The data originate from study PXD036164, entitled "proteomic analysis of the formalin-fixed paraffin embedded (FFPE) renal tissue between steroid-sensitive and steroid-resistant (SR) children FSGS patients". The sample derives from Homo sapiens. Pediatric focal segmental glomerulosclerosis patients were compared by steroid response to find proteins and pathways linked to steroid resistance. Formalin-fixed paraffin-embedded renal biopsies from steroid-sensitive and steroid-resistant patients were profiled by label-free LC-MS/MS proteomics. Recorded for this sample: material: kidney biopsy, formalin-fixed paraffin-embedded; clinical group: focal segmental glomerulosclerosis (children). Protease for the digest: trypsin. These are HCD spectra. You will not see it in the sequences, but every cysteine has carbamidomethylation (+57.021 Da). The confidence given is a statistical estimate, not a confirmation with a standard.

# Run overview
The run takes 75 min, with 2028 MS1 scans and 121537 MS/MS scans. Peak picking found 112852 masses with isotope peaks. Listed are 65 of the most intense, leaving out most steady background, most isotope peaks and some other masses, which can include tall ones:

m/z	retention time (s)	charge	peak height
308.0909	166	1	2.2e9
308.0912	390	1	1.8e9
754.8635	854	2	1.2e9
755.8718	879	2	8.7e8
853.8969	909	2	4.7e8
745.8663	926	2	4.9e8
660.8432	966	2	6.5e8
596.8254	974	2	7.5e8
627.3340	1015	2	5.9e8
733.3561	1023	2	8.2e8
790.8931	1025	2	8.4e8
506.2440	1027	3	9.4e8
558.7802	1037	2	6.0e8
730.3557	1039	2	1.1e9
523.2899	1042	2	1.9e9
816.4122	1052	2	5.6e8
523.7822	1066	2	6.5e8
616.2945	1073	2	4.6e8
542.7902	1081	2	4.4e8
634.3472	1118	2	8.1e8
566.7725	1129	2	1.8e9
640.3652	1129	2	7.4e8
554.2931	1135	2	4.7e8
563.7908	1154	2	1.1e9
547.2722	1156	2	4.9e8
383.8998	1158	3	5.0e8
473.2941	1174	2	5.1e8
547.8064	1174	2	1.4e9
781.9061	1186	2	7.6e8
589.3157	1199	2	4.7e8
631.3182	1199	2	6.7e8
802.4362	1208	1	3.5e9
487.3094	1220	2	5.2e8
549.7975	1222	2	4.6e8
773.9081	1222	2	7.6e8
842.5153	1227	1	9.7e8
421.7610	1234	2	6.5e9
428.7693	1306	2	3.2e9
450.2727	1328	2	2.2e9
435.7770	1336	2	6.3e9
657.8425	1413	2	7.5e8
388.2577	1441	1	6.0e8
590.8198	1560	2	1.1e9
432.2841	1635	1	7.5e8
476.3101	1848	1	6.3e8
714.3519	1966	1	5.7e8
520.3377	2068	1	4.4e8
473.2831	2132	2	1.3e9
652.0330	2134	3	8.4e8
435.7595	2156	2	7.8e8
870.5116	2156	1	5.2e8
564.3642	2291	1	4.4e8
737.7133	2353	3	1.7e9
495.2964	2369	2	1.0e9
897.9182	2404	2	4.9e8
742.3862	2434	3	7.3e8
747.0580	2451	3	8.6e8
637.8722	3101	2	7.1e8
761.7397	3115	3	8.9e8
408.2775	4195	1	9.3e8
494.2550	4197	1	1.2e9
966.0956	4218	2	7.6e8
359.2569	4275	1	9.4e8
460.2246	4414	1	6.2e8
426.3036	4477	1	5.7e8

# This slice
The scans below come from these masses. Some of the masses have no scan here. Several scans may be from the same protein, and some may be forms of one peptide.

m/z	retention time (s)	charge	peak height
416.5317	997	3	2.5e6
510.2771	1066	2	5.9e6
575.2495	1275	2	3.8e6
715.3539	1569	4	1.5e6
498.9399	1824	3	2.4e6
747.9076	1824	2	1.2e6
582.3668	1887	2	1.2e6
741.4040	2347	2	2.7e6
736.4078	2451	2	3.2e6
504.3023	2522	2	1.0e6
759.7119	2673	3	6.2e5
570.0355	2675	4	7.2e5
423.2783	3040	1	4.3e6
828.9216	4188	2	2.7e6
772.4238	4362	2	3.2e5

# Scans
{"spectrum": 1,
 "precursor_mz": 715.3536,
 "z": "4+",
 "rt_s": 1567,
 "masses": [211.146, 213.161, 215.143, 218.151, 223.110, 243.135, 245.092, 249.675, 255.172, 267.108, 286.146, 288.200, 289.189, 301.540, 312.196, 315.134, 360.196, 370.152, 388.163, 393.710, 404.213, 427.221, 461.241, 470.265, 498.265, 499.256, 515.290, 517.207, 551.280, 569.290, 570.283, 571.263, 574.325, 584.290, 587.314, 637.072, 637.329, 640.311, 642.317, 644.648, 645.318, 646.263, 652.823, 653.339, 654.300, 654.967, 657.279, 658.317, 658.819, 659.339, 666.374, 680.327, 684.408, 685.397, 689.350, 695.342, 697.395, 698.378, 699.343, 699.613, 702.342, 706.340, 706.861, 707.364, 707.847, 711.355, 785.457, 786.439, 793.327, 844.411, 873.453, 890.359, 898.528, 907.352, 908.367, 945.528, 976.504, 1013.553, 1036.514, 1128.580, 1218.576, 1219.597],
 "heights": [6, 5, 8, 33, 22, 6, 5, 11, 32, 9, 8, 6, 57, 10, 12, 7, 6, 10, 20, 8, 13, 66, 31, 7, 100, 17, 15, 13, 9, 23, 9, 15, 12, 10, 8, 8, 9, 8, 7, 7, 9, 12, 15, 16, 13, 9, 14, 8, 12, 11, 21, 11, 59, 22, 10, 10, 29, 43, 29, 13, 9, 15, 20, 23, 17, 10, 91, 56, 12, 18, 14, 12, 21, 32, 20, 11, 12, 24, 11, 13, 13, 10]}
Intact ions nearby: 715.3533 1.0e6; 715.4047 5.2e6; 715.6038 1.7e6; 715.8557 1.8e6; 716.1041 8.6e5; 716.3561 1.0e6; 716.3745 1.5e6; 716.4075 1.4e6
Ion assignments: {"a2": 223.110, "y4++": 249.675, "y2": 288.200, "b3-H2O": 370.152, "b3": 388.163, "b4": 517.207, "y22++++": 652.823, "y6": 684.408, "y18+++": 689.350, "p-CH4SO++++": 699.343, "y7": 785.457, "b6": 793.327, "y8": 898.528, "b7": 907.352, "y17++": 976.504, "y9": 1013.553, "y10": 1128.580}
Proposed sequence: SYHEEFNPPKEPM[+15.9949]KDDITGEPLIR - very likely
From: Adenylate kinase 2, mitochondrial (AK2, P54819)

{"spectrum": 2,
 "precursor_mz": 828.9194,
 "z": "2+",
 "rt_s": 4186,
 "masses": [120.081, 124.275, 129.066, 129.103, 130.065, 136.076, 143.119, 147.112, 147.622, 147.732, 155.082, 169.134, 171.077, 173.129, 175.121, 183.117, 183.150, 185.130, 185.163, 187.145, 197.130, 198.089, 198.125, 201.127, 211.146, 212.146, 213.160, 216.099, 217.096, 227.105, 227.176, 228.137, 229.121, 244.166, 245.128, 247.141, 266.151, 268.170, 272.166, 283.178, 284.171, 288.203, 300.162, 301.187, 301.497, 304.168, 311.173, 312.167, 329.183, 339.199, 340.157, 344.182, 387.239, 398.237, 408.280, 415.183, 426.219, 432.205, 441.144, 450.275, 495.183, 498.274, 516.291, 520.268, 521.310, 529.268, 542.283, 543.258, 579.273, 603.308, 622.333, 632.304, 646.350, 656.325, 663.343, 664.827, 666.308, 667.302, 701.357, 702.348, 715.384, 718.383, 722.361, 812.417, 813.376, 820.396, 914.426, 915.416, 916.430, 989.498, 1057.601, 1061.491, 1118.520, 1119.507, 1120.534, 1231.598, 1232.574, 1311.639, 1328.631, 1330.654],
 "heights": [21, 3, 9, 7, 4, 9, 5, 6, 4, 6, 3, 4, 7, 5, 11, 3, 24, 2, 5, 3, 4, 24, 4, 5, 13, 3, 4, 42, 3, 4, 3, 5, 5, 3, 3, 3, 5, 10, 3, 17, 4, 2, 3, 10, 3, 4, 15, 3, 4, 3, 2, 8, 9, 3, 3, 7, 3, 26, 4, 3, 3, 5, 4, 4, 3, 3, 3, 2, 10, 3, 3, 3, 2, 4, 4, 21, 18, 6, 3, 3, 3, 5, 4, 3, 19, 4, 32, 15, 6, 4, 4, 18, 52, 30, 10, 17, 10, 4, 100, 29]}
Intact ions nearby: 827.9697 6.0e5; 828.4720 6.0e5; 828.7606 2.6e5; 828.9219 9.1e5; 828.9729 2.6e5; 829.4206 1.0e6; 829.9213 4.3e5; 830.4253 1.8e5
Ion assignments: {"immonium F": 120.081, "b2": 129.066, "y1": 175.121, "int LP-CO": 183.150, "b3-H2O": 198.089, "int LP": 211.146, "b3": 216.099, "int FP": 245.128, "a4": 301.187, "b4-H2O": 311.173, "b4": 329.183, "y3-NH3": 415.183, "y3": 432.205, "b6-H2O": 521.310, "y4": 579.273, "y11-NH3++": 656.325, "y11++": 664.827, "y5": 666.308, "y6": 813.376, "p-NH3++": 820.396, "y7": 914.426, "y8": 1061.491, "y9": 1118.520, "y10": 1231.598, "y11-NH3": 1311.639}
Proposed sequence: GASLPLGFTFSFPCR - near certain
From: Hexokinase HKDC1 (HKDC1, Q2TB90)

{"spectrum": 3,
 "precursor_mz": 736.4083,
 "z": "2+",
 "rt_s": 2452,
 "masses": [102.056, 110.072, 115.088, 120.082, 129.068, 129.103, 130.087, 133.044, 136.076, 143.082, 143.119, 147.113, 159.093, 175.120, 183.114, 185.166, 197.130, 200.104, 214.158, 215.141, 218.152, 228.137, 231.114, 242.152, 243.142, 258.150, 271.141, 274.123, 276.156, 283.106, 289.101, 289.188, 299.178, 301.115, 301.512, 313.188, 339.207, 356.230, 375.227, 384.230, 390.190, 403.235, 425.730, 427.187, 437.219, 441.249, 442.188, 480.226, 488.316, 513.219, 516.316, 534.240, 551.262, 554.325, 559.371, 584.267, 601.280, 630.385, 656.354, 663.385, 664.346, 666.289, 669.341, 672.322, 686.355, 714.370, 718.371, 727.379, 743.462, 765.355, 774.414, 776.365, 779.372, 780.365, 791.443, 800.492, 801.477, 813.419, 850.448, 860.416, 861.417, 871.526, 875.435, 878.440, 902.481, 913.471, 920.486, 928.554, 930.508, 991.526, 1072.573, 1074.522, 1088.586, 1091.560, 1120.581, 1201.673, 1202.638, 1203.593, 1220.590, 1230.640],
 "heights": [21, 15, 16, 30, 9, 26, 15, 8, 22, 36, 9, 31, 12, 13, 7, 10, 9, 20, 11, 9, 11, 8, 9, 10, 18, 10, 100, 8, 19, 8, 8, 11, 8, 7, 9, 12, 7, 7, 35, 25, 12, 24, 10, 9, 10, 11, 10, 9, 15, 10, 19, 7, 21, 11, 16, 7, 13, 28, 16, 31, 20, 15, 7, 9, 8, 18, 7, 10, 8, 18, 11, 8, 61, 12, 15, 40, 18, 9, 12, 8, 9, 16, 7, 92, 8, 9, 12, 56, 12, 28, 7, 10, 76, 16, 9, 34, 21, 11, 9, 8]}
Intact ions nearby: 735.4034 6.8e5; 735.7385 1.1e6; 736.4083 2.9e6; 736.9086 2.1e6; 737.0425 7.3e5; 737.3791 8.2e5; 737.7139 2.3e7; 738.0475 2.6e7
Ion assignments: {"immonium E": 102.056, "a2": 115.088, "y1-H2O": 129.103, "y1-NH3": 130.087, "immonium C(cam)": 133.044, "b2": 143.082, "y1": 147.113, "int AGL": 242.152, "a3": 243.142, "y2-H2O": 258.150, "b3": 271.141, "y2": 276.156, "int AQL": 313.188, "a4": 356.230, "y3": 375.227, "b4": 384.230, "y4": 488.316, "b6": 601.280, "y6": 630.385, "y13-H2O++": 656.354, "b7": 672.322, "y7": 743.462, "y8": 800.492, "y9": 871.526, "b10": 913.471, "y10": 928.554, "y11": 1088.586, "y12": 1201.673}
Proposed sequence: AAQLCGAGLAAIVEK - near certain
From: Hexokinase HKDC1 (HKDC1, Q2TB90)

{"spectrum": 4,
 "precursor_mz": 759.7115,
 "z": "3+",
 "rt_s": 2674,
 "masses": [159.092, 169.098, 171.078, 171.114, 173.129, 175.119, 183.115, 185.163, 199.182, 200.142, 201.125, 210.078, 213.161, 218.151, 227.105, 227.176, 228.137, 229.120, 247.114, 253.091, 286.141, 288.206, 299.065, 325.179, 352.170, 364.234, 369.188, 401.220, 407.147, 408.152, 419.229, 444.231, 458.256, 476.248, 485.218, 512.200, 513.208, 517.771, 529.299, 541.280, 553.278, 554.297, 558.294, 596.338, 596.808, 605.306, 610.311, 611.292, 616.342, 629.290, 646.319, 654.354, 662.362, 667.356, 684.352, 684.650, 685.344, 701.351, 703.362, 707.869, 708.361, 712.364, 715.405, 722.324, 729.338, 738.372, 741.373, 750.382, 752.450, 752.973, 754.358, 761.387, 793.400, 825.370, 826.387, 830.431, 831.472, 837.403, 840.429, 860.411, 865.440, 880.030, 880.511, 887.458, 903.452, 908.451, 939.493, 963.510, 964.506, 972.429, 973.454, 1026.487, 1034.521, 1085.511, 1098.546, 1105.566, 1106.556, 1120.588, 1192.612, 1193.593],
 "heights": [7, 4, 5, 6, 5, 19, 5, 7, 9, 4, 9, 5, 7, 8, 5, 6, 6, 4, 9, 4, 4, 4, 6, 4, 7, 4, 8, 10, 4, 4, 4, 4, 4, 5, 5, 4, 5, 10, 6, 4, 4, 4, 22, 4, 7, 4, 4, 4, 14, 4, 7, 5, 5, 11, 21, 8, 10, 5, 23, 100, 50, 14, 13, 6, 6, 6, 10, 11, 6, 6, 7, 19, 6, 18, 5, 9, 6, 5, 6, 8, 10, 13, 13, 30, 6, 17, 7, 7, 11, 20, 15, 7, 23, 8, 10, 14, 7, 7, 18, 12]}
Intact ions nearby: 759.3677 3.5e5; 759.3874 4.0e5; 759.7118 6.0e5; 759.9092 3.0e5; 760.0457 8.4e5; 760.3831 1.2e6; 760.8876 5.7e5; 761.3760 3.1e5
Ion assignments: {"y1": 175.119, "a2": 199.182, "b2": 227.176, "b3": 364.234, "y3": 401.220, "int AFLS": 419.229, "y8++": 444.231, "y9++": 517.771, "y4": 529.299, "y10++": 553.278, "y11++": 596.808, "y5": 616.342, "y6": 715.405, "b7": 825.370, "y7": 830.431, "y8": 887.458, "b8": 972.429, "y9": 1034.521, "b9": 1085.511, "y10": 1105.566, "y11": 1192.612}
Proposed sequence: ILHDDCAFLSAFGDVSKPER - near certain
From: Endoplasmic reticulum resident protein 44 (ERP44, Q9BS26)

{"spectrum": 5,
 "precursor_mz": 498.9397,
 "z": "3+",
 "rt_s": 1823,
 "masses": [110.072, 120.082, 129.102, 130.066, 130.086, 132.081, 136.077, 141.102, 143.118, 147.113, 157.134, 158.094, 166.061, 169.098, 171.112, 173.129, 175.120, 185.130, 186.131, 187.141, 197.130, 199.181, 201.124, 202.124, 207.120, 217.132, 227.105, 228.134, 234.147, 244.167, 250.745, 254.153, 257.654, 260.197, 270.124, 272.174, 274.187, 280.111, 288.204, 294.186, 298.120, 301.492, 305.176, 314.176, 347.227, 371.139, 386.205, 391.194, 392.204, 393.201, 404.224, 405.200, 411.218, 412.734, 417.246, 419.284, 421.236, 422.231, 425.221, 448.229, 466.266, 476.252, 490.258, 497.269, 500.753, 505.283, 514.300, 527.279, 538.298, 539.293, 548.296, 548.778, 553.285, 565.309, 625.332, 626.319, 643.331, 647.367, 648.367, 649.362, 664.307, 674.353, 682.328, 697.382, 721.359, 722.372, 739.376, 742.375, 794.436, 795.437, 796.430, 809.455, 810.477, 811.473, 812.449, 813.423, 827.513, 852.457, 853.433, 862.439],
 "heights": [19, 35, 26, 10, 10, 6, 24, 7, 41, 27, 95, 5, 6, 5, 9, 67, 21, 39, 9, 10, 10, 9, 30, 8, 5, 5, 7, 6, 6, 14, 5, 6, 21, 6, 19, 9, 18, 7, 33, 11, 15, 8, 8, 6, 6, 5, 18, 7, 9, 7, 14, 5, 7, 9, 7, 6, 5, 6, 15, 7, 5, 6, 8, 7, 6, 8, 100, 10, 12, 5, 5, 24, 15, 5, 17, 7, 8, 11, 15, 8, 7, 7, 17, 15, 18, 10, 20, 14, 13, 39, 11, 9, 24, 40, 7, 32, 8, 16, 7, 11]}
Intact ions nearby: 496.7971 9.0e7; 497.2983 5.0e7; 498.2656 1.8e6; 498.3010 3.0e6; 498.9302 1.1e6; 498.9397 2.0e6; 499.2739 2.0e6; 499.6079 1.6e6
Ion assignments: {"immonium H": 110.072, "y1-NH3": 158.094, "y1": 175.120, "y4++": 257.654, "y2": 288.204, "y3": 417.246, "b4": 425.221, "y4-NH3": 497.269, "y4": 514.300, "y9-NH3++": 527.279, "b5": 538.298, "b6": 625.332, "y5-NH3": 626.319, "b7-H2O": 721.359, "b7": 739.376, "b8": 852.457, "y7-NH3": 853.433}
Proposed sequence: SSIHISNLEPELR - near certain
From: Sideroflexin-3 (SFXN3, Q9BWM7)

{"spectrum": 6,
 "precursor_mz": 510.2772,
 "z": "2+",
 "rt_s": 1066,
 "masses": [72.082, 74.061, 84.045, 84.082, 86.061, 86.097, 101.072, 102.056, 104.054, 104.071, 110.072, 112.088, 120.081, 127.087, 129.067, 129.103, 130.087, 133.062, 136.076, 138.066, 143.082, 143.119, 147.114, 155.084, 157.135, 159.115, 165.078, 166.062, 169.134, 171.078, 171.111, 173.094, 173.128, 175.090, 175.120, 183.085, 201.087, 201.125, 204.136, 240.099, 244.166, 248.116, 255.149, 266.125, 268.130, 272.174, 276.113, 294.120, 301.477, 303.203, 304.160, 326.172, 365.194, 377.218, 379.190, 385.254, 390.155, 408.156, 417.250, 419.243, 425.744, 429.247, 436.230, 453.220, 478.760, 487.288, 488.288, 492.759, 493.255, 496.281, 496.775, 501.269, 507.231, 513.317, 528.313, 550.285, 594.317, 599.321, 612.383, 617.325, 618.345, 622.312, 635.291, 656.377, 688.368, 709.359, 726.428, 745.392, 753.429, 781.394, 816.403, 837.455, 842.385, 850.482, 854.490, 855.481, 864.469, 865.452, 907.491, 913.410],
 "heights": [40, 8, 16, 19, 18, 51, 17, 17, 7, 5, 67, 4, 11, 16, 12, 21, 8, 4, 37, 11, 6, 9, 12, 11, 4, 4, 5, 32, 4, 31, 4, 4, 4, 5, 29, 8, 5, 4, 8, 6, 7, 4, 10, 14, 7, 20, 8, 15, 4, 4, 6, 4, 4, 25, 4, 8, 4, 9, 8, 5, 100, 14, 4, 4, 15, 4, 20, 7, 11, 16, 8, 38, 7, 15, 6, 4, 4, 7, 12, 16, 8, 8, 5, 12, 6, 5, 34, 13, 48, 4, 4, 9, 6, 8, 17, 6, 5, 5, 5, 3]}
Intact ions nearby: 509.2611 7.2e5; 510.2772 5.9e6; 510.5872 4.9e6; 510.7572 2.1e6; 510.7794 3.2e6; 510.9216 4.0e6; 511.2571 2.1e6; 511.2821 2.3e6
Ion assignments: {"immonium V": 72.082, "immonium Q-NH3": 84.045, "immonium L/I": 86.097, "immonium Q": 101.072, "immonium H": 110.072, "immonium R-NH3": 112.088, "a1": 138.066, "b1": 166.062, "y1": 175.120, "y2-NH3": 255.149, "a2": 266.125, "y2": 272.174, "b2-H2O": 276.113, "b2": 294.120, "y3": 385.254, "b3-H2O": 390.155, "b3": 408.156, "y4-NH3": 496.281, "p-H2O++": 501.269, "b4": 507.231, "y4": 513.317, "y5": 612.383, "b5": 635.291, "y6": 726.428, "y7-NH3": 837.455, "y7": 854.490}
Proposed sequence: [+27.9949]-HQNVQLPR - very likely
From: Polypyrimidine tract-binding protein 1 (PTBP1, P26599)

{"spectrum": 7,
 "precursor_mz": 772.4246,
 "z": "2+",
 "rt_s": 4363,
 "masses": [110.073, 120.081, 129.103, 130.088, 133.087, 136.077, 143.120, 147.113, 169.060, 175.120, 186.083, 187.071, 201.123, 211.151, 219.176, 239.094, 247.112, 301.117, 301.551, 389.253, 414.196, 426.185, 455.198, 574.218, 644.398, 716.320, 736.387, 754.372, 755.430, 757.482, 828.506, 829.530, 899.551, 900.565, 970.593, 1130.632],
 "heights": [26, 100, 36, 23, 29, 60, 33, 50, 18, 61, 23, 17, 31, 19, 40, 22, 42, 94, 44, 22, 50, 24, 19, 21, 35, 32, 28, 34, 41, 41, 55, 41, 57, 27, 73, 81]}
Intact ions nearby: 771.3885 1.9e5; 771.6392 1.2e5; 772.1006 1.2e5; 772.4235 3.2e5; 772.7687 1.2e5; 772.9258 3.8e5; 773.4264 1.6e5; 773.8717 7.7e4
Ion assignments: {"b2-H2O": 169.060, "y1": 175.120, "b2": 187.071, "b3": 301.117, "y3": 389.253, "b4": 414.196, "b5": 574.218, "y6": 644.398, "y7": 757.482, "y9": 899.551, "y10": 970.593, "y11": 1130.632}
Proposed sequence: [+27.9949]-SANLCAAALAAILTR - very likely
From: Hexokinase HKDC1 (HKDC1, Q2TB90)

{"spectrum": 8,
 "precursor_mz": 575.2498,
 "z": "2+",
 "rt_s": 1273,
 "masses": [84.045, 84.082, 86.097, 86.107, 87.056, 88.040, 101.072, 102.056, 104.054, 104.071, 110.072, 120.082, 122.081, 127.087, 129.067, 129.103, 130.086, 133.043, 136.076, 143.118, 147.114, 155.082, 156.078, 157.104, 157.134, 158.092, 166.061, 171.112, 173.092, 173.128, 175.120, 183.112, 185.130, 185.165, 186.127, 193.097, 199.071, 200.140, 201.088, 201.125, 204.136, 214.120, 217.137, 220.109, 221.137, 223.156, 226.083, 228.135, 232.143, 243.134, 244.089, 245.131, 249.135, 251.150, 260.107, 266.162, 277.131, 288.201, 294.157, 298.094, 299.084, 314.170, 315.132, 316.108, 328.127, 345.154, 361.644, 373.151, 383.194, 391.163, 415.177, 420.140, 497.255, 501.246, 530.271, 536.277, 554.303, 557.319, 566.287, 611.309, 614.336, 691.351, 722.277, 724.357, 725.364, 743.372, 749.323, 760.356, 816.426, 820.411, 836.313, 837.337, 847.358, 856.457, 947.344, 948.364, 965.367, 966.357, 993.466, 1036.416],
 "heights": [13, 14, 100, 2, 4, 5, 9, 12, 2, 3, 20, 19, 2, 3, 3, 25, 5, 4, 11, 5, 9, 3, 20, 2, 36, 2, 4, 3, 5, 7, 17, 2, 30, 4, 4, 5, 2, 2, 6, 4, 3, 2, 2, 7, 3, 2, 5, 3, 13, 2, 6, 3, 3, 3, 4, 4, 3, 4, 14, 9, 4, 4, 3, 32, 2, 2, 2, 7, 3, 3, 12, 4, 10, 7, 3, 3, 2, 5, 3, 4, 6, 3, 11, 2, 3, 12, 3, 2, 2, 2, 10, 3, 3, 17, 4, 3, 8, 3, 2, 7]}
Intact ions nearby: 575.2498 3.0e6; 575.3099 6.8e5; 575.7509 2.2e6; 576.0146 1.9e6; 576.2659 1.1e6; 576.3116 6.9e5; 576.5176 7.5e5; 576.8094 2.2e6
Ion assignments: {"immonium E-H2O": 84.045, "immonium L/I": 86.097, "immonium N": 87.056, "immonium E": 102.056, "immonium H": 110.072, "immonium F": 120.082, "immonium C(cam)": 133.043, "y1": 156.078, "a2": 157.134, "int AE-CO": 173.092, "b2": 185.130, "int AE": 201.088, "int CV": 260.107, "b3": 314.170, "int AEN": 315.132, "y2": 316.108, "y5++": 361.644, "int ENF-H2O": 373.151, "int ENF": 391.163, "y3": 415.177, "int CVC": 420.140, "y5": 722.277, "y6": 836.313, "y7-H2O": 947.344, "y7": 965.367, "y8": 1036.416}
Proposed sequence: LAENFCVCH - near certain
From: Adenylate kinase 2, mitochondrial (AK2, P54819)

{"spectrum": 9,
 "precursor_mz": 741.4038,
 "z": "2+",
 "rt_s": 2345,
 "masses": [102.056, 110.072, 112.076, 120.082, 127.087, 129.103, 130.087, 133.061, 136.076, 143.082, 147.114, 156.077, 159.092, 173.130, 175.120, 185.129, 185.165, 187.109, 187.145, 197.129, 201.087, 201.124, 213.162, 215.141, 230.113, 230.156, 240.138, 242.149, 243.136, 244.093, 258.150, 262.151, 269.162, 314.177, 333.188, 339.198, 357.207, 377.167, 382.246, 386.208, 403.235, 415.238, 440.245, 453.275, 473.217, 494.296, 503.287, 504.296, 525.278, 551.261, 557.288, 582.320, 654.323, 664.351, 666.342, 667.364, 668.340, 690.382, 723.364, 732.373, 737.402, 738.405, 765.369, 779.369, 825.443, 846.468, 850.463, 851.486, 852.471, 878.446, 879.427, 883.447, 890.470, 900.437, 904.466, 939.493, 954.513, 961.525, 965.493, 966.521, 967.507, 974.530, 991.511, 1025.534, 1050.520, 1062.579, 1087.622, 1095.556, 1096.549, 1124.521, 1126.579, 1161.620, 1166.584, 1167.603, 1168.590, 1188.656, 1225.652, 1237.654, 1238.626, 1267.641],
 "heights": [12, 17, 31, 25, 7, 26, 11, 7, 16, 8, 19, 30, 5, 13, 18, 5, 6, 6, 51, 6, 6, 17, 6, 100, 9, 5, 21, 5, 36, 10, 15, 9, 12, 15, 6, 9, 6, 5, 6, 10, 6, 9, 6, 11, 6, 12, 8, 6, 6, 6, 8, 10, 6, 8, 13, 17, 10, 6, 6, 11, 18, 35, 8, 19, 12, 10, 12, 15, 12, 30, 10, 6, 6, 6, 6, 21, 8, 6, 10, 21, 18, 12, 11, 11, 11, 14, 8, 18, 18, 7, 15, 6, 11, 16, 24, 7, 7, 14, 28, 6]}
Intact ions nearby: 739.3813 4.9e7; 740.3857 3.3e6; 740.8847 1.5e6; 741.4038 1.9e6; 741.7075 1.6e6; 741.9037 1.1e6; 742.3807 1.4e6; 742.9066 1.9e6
Ion assignments: {"immonium H": 110.072, "immonium F": 120.082, "y1": 175.120, "y2": 262.151, "y8-NH3++": 415.238, "b12++": 654.323, "y6": 690.382, "p-H2O++": 732.373, "y8": 846.468, "y9": 974.530, "y10": 1087.622, "y11": 1188.656}
Proposed sequence: [+27.9949]-HQTLQGVAFPISR - long shot or SIGQRHAQLCRR - long shot
From: Twinfilin-1 (TWF1, Q12792), if the peptide is right

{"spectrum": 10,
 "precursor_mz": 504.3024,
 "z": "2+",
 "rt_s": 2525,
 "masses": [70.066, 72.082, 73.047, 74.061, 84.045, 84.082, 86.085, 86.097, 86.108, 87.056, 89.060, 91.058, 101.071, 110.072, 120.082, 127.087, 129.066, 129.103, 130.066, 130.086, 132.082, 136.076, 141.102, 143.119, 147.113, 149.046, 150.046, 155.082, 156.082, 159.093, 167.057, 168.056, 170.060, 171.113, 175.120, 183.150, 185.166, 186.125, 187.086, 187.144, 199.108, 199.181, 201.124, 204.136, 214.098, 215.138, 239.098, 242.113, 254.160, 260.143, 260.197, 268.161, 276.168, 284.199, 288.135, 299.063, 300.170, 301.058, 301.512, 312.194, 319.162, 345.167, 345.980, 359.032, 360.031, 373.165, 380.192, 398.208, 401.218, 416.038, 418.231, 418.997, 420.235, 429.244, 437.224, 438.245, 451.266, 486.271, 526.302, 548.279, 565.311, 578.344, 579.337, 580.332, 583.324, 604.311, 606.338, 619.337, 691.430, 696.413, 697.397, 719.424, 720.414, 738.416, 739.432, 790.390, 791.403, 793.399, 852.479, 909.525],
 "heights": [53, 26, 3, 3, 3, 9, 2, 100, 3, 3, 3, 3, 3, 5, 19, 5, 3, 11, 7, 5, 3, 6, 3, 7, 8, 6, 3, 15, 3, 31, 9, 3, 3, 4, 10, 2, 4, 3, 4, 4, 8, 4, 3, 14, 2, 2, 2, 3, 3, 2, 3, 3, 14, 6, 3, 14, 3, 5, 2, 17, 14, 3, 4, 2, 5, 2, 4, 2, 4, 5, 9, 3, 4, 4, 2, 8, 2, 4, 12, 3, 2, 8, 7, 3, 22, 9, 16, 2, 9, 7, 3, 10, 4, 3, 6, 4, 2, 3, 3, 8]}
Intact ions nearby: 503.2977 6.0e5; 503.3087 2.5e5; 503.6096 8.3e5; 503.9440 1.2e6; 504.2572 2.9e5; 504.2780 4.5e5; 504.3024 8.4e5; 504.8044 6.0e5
Ion assignments: {"immonium P": 70.066, "immonium V": 72.082, "immonium K-NH3": 84.082, "immonium L/I": 86.097, "y1-H2O": 129.103, "y1-NH3": 130.086, "y1": 147.113, "a2": 171.113, "y2-H2O": 186.125, "b2": 199.108, "y2": 204.136, "a3": 284.199, "b3": 312.194, "int PPGAG": 380.192, "y5": 429.244, "y6": 526.302, "y7": 583.324, "y8": 696.413}
Proposed sequence: [+27.9949]-AVLLGPPGAGK - very likely
From: Adenylate kinase 2, mitochondrial (AK2, P54819)

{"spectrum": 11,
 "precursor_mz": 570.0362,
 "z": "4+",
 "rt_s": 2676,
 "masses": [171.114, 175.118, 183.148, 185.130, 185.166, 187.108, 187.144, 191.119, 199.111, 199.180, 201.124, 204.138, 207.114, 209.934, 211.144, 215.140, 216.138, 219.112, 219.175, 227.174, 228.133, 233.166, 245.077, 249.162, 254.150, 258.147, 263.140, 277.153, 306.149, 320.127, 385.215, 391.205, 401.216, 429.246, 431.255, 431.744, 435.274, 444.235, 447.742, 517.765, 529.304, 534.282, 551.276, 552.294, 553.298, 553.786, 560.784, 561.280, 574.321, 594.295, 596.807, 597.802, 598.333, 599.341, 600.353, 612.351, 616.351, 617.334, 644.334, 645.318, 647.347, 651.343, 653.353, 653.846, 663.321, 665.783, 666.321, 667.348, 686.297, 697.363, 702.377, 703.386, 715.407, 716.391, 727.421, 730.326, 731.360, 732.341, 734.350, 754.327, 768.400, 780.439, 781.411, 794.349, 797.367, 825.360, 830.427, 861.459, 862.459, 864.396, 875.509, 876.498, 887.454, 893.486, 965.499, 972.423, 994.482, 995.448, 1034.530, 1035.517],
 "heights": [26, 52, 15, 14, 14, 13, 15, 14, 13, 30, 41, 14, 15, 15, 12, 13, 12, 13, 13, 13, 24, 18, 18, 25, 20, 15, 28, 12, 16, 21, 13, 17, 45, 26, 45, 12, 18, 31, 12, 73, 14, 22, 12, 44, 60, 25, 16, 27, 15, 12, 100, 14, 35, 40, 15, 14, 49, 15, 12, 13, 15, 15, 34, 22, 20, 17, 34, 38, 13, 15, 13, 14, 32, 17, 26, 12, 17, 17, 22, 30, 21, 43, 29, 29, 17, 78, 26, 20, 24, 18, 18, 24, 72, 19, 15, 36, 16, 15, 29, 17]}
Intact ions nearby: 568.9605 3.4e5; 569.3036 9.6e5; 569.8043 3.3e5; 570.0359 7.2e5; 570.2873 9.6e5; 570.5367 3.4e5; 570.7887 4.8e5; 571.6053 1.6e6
The same neutral mass as scan 4, in a different charge state and at about the same time. Recurring here: that scan's y5, y6, y7, y8, y8++, y9, y9++ and y11++.
Ion assignments: {"y1": 175.118, "a2": 199.180, "b2": 227.174, "int FGD": 320.127, "y3": 401.216, "y8++": 444.235, "y9++": 517.765, "y4": 529.304, "b5": 594.295, "y11++": 596.807, "y5-H2O": 598.333, "y5": 616.351, "y12-H2O++": 644.334, "y12++": 653.353, "y6": 715.407, "b6": 754.327, "a7": 797.367, "b7": 825.360, "y7": 830.427, "y8": 887.454, "b8": 972.423, "y9": 1034.530}
Proposed sequence: ILHDDCAFLSAFGDVSKPER - near certain
From: Endoplasmic reticulum resident protein 44 (ERP44, Q9BS26)

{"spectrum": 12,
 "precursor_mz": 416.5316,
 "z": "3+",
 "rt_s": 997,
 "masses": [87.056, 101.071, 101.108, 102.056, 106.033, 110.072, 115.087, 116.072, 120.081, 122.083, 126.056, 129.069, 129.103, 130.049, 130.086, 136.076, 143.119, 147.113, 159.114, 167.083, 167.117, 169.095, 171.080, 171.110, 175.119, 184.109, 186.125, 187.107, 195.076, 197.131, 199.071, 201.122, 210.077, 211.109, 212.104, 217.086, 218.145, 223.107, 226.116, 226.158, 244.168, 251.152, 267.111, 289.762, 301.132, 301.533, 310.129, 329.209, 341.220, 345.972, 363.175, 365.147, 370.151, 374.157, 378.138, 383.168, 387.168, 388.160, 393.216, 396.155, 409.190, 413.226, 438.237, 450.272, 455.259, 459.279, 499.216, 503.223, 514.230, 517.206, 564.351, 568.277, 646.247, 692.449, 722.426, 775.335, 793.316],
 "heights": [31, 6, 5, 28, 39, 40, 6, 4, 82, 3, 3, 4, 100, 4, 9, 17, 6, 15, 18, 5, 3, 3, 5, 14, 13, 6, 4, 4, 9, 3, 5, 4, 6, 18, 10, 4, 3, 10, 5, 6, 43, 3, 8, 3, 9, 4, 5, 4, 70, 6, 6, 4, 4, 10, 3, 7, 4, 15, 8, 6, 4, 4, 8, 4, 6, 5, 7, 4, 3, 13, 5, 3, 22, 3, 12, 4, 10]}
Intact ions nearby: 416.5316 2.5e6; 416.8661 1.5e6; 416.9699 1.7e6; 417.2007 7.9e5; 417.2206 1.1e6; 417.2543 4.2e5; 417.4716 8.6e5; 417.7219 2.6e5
Against scan 1, this peptide measures about 1610.81 Da lighter. The peaks in common include scan 1's b3, b4 and b6.
Ion assignments: {"immonium N": 87.056, "immonium K": 101.108, "immonium E": 102.056, "immonium H": 110.072, "immonium F": 120.081, "y1-H2O": 129.103, "y1-NH3": 130.086, "immonium Y": 136.076, "y1": 147.113, "y3++": 171.110, "int NP-CO": 184.109, "int NP": 212.104, "a2": 223.107, "y2": 244.168, "int HE": 267.111, "int YH": 301.132, "y3": 341.220, "b3-H2O": 370.151, "b3": 388.160, "int HEE": 396.155, "y4-NH3": 438.237, "y4": 455.259, "b4": 517.206, "b5": 646.247, "b6": 793.316}
Proposed sequence: SYHEEFNPPK - near certain
From: Adenylate kinase 2, mitochondrial (AK2, P54819)

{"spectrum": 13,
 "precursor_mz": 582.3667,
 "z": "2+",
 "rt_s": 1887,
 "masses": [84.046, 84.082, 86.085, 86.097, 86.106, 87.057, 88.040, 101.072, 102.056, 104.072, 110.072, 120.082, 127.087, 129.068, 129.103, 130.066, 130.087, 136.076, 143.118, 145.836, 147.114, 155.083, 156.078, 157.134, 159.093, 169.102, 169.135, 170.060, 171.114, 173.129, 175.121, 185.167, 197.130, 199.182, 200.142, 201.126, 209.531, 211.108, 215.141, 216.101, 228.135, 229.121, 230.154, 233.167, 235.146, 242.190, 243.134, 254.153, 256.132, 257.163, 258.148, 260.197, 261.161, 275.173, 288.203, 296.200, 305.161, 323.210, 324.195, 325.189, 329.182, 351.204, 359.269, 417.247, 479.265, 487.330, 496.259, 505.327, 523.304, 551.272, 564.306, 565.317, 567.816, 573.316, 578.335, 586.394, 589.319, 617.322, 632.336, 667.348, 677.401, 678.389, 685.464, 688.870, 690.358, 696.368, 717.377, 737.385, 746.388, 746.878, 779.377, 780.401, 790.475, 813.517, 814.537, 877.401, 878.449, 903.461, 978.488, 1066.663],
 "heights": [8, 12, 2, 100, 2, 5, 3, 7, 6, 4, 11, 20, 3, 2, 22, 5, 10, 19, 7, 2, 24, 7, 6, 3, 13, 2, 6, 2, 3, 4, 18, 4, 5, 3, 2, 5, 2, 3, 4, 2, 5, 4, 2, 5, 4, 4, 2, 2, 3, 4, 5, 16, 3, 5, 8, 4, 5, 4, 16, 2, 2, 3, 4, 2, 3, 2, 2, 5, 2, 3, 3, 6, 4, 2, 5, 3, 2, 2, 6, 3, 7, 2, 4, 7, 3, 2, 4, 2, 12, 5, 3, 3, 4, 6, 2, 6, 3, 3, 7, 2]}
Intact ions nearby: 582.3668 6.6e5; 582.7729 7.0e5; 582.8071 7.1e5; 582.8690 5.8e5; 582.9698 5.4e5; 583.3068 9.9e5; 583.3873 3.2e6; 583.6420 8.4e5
Ion assignments: {"immonium Q-NH3": 84.046, "immonium K-NH3": 84.082, "immonium L/I": 86.097, "immonium Q": 101.072, "a2": 127.087, "y1-H2O": 129.103, "y1-NH3": 130.087, "y1": 147.114, "b2": 155.083, "int GPV": 254.153, "y2-H2O": 257.163, "y2-NH3": 258.148, "y2": 275.173, "a4": 323.210, "int PVQ": 325.189, "b4": 351.204, "b5": 479.265, "y4": 487.330, "y9++": 505.327, "b6": 578.335, "y5": 586.394, "b7": 677.401, "y6": 685.464, "y7": 813.517, "y10": 1066.663}
Proposed sequence: PGPVQVVLVQK - near certain
From: Atlastin-3 (ATL3, Q6DD88)

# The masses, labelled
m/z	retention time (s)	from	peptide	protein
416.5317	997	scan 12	SYHEEFNPPK	AK2
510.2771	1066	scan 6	[+27.9949]-HQNVQLPR	PTBP1
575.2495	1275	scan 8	LAENFCVCH	AK2
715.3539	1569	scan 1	SYHEEFNPPKEPM[+15.9949]KDDITGEPLIR	AK2
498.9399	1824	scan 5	SSIHISNLEPELR	SFXN3
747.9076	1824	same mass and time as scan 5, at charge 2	SSIHISNLEPELR	SFXN3
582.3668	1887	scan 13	PGPVQVVLVQK	ATL3
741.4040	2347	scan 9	[+27.9949]-HQTLQGVAFPISR (only a guess)	TWF1, if the peptide is right
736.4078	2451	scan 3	AAQLCGAGLAAIVEK	HKDC1
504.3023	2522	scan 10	[+27.9949]-AVLLGPPGAGK	AK2
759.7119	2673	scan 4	ILHDDCAFLSAFGDVSKPER	ERP44
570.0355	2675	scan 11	ILHDDCAFLSAFGDVSKPER	ERP44
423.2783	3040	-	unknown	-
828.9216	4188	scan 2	GASLPLGFTFSFPCR	HKDC1
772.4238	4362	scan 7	[+27.9949]-SANLCAAALAAILTR	HKDC1

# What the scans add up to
- Scans 1, 8, 10 and 12: 4 peptides of Adenylate kinase 2, mitochondrial (AK2, P54819). These scans cover residues 18-28, 35-43 and 151-174 of its 239 residues.
- Scans 2, 3 and 7: 3 peptides of Hexokinase HKDC1 (HKDC1, Q2TB90). These scans cover residues 382-396, 592-606 and 829-843 of its 917 residues.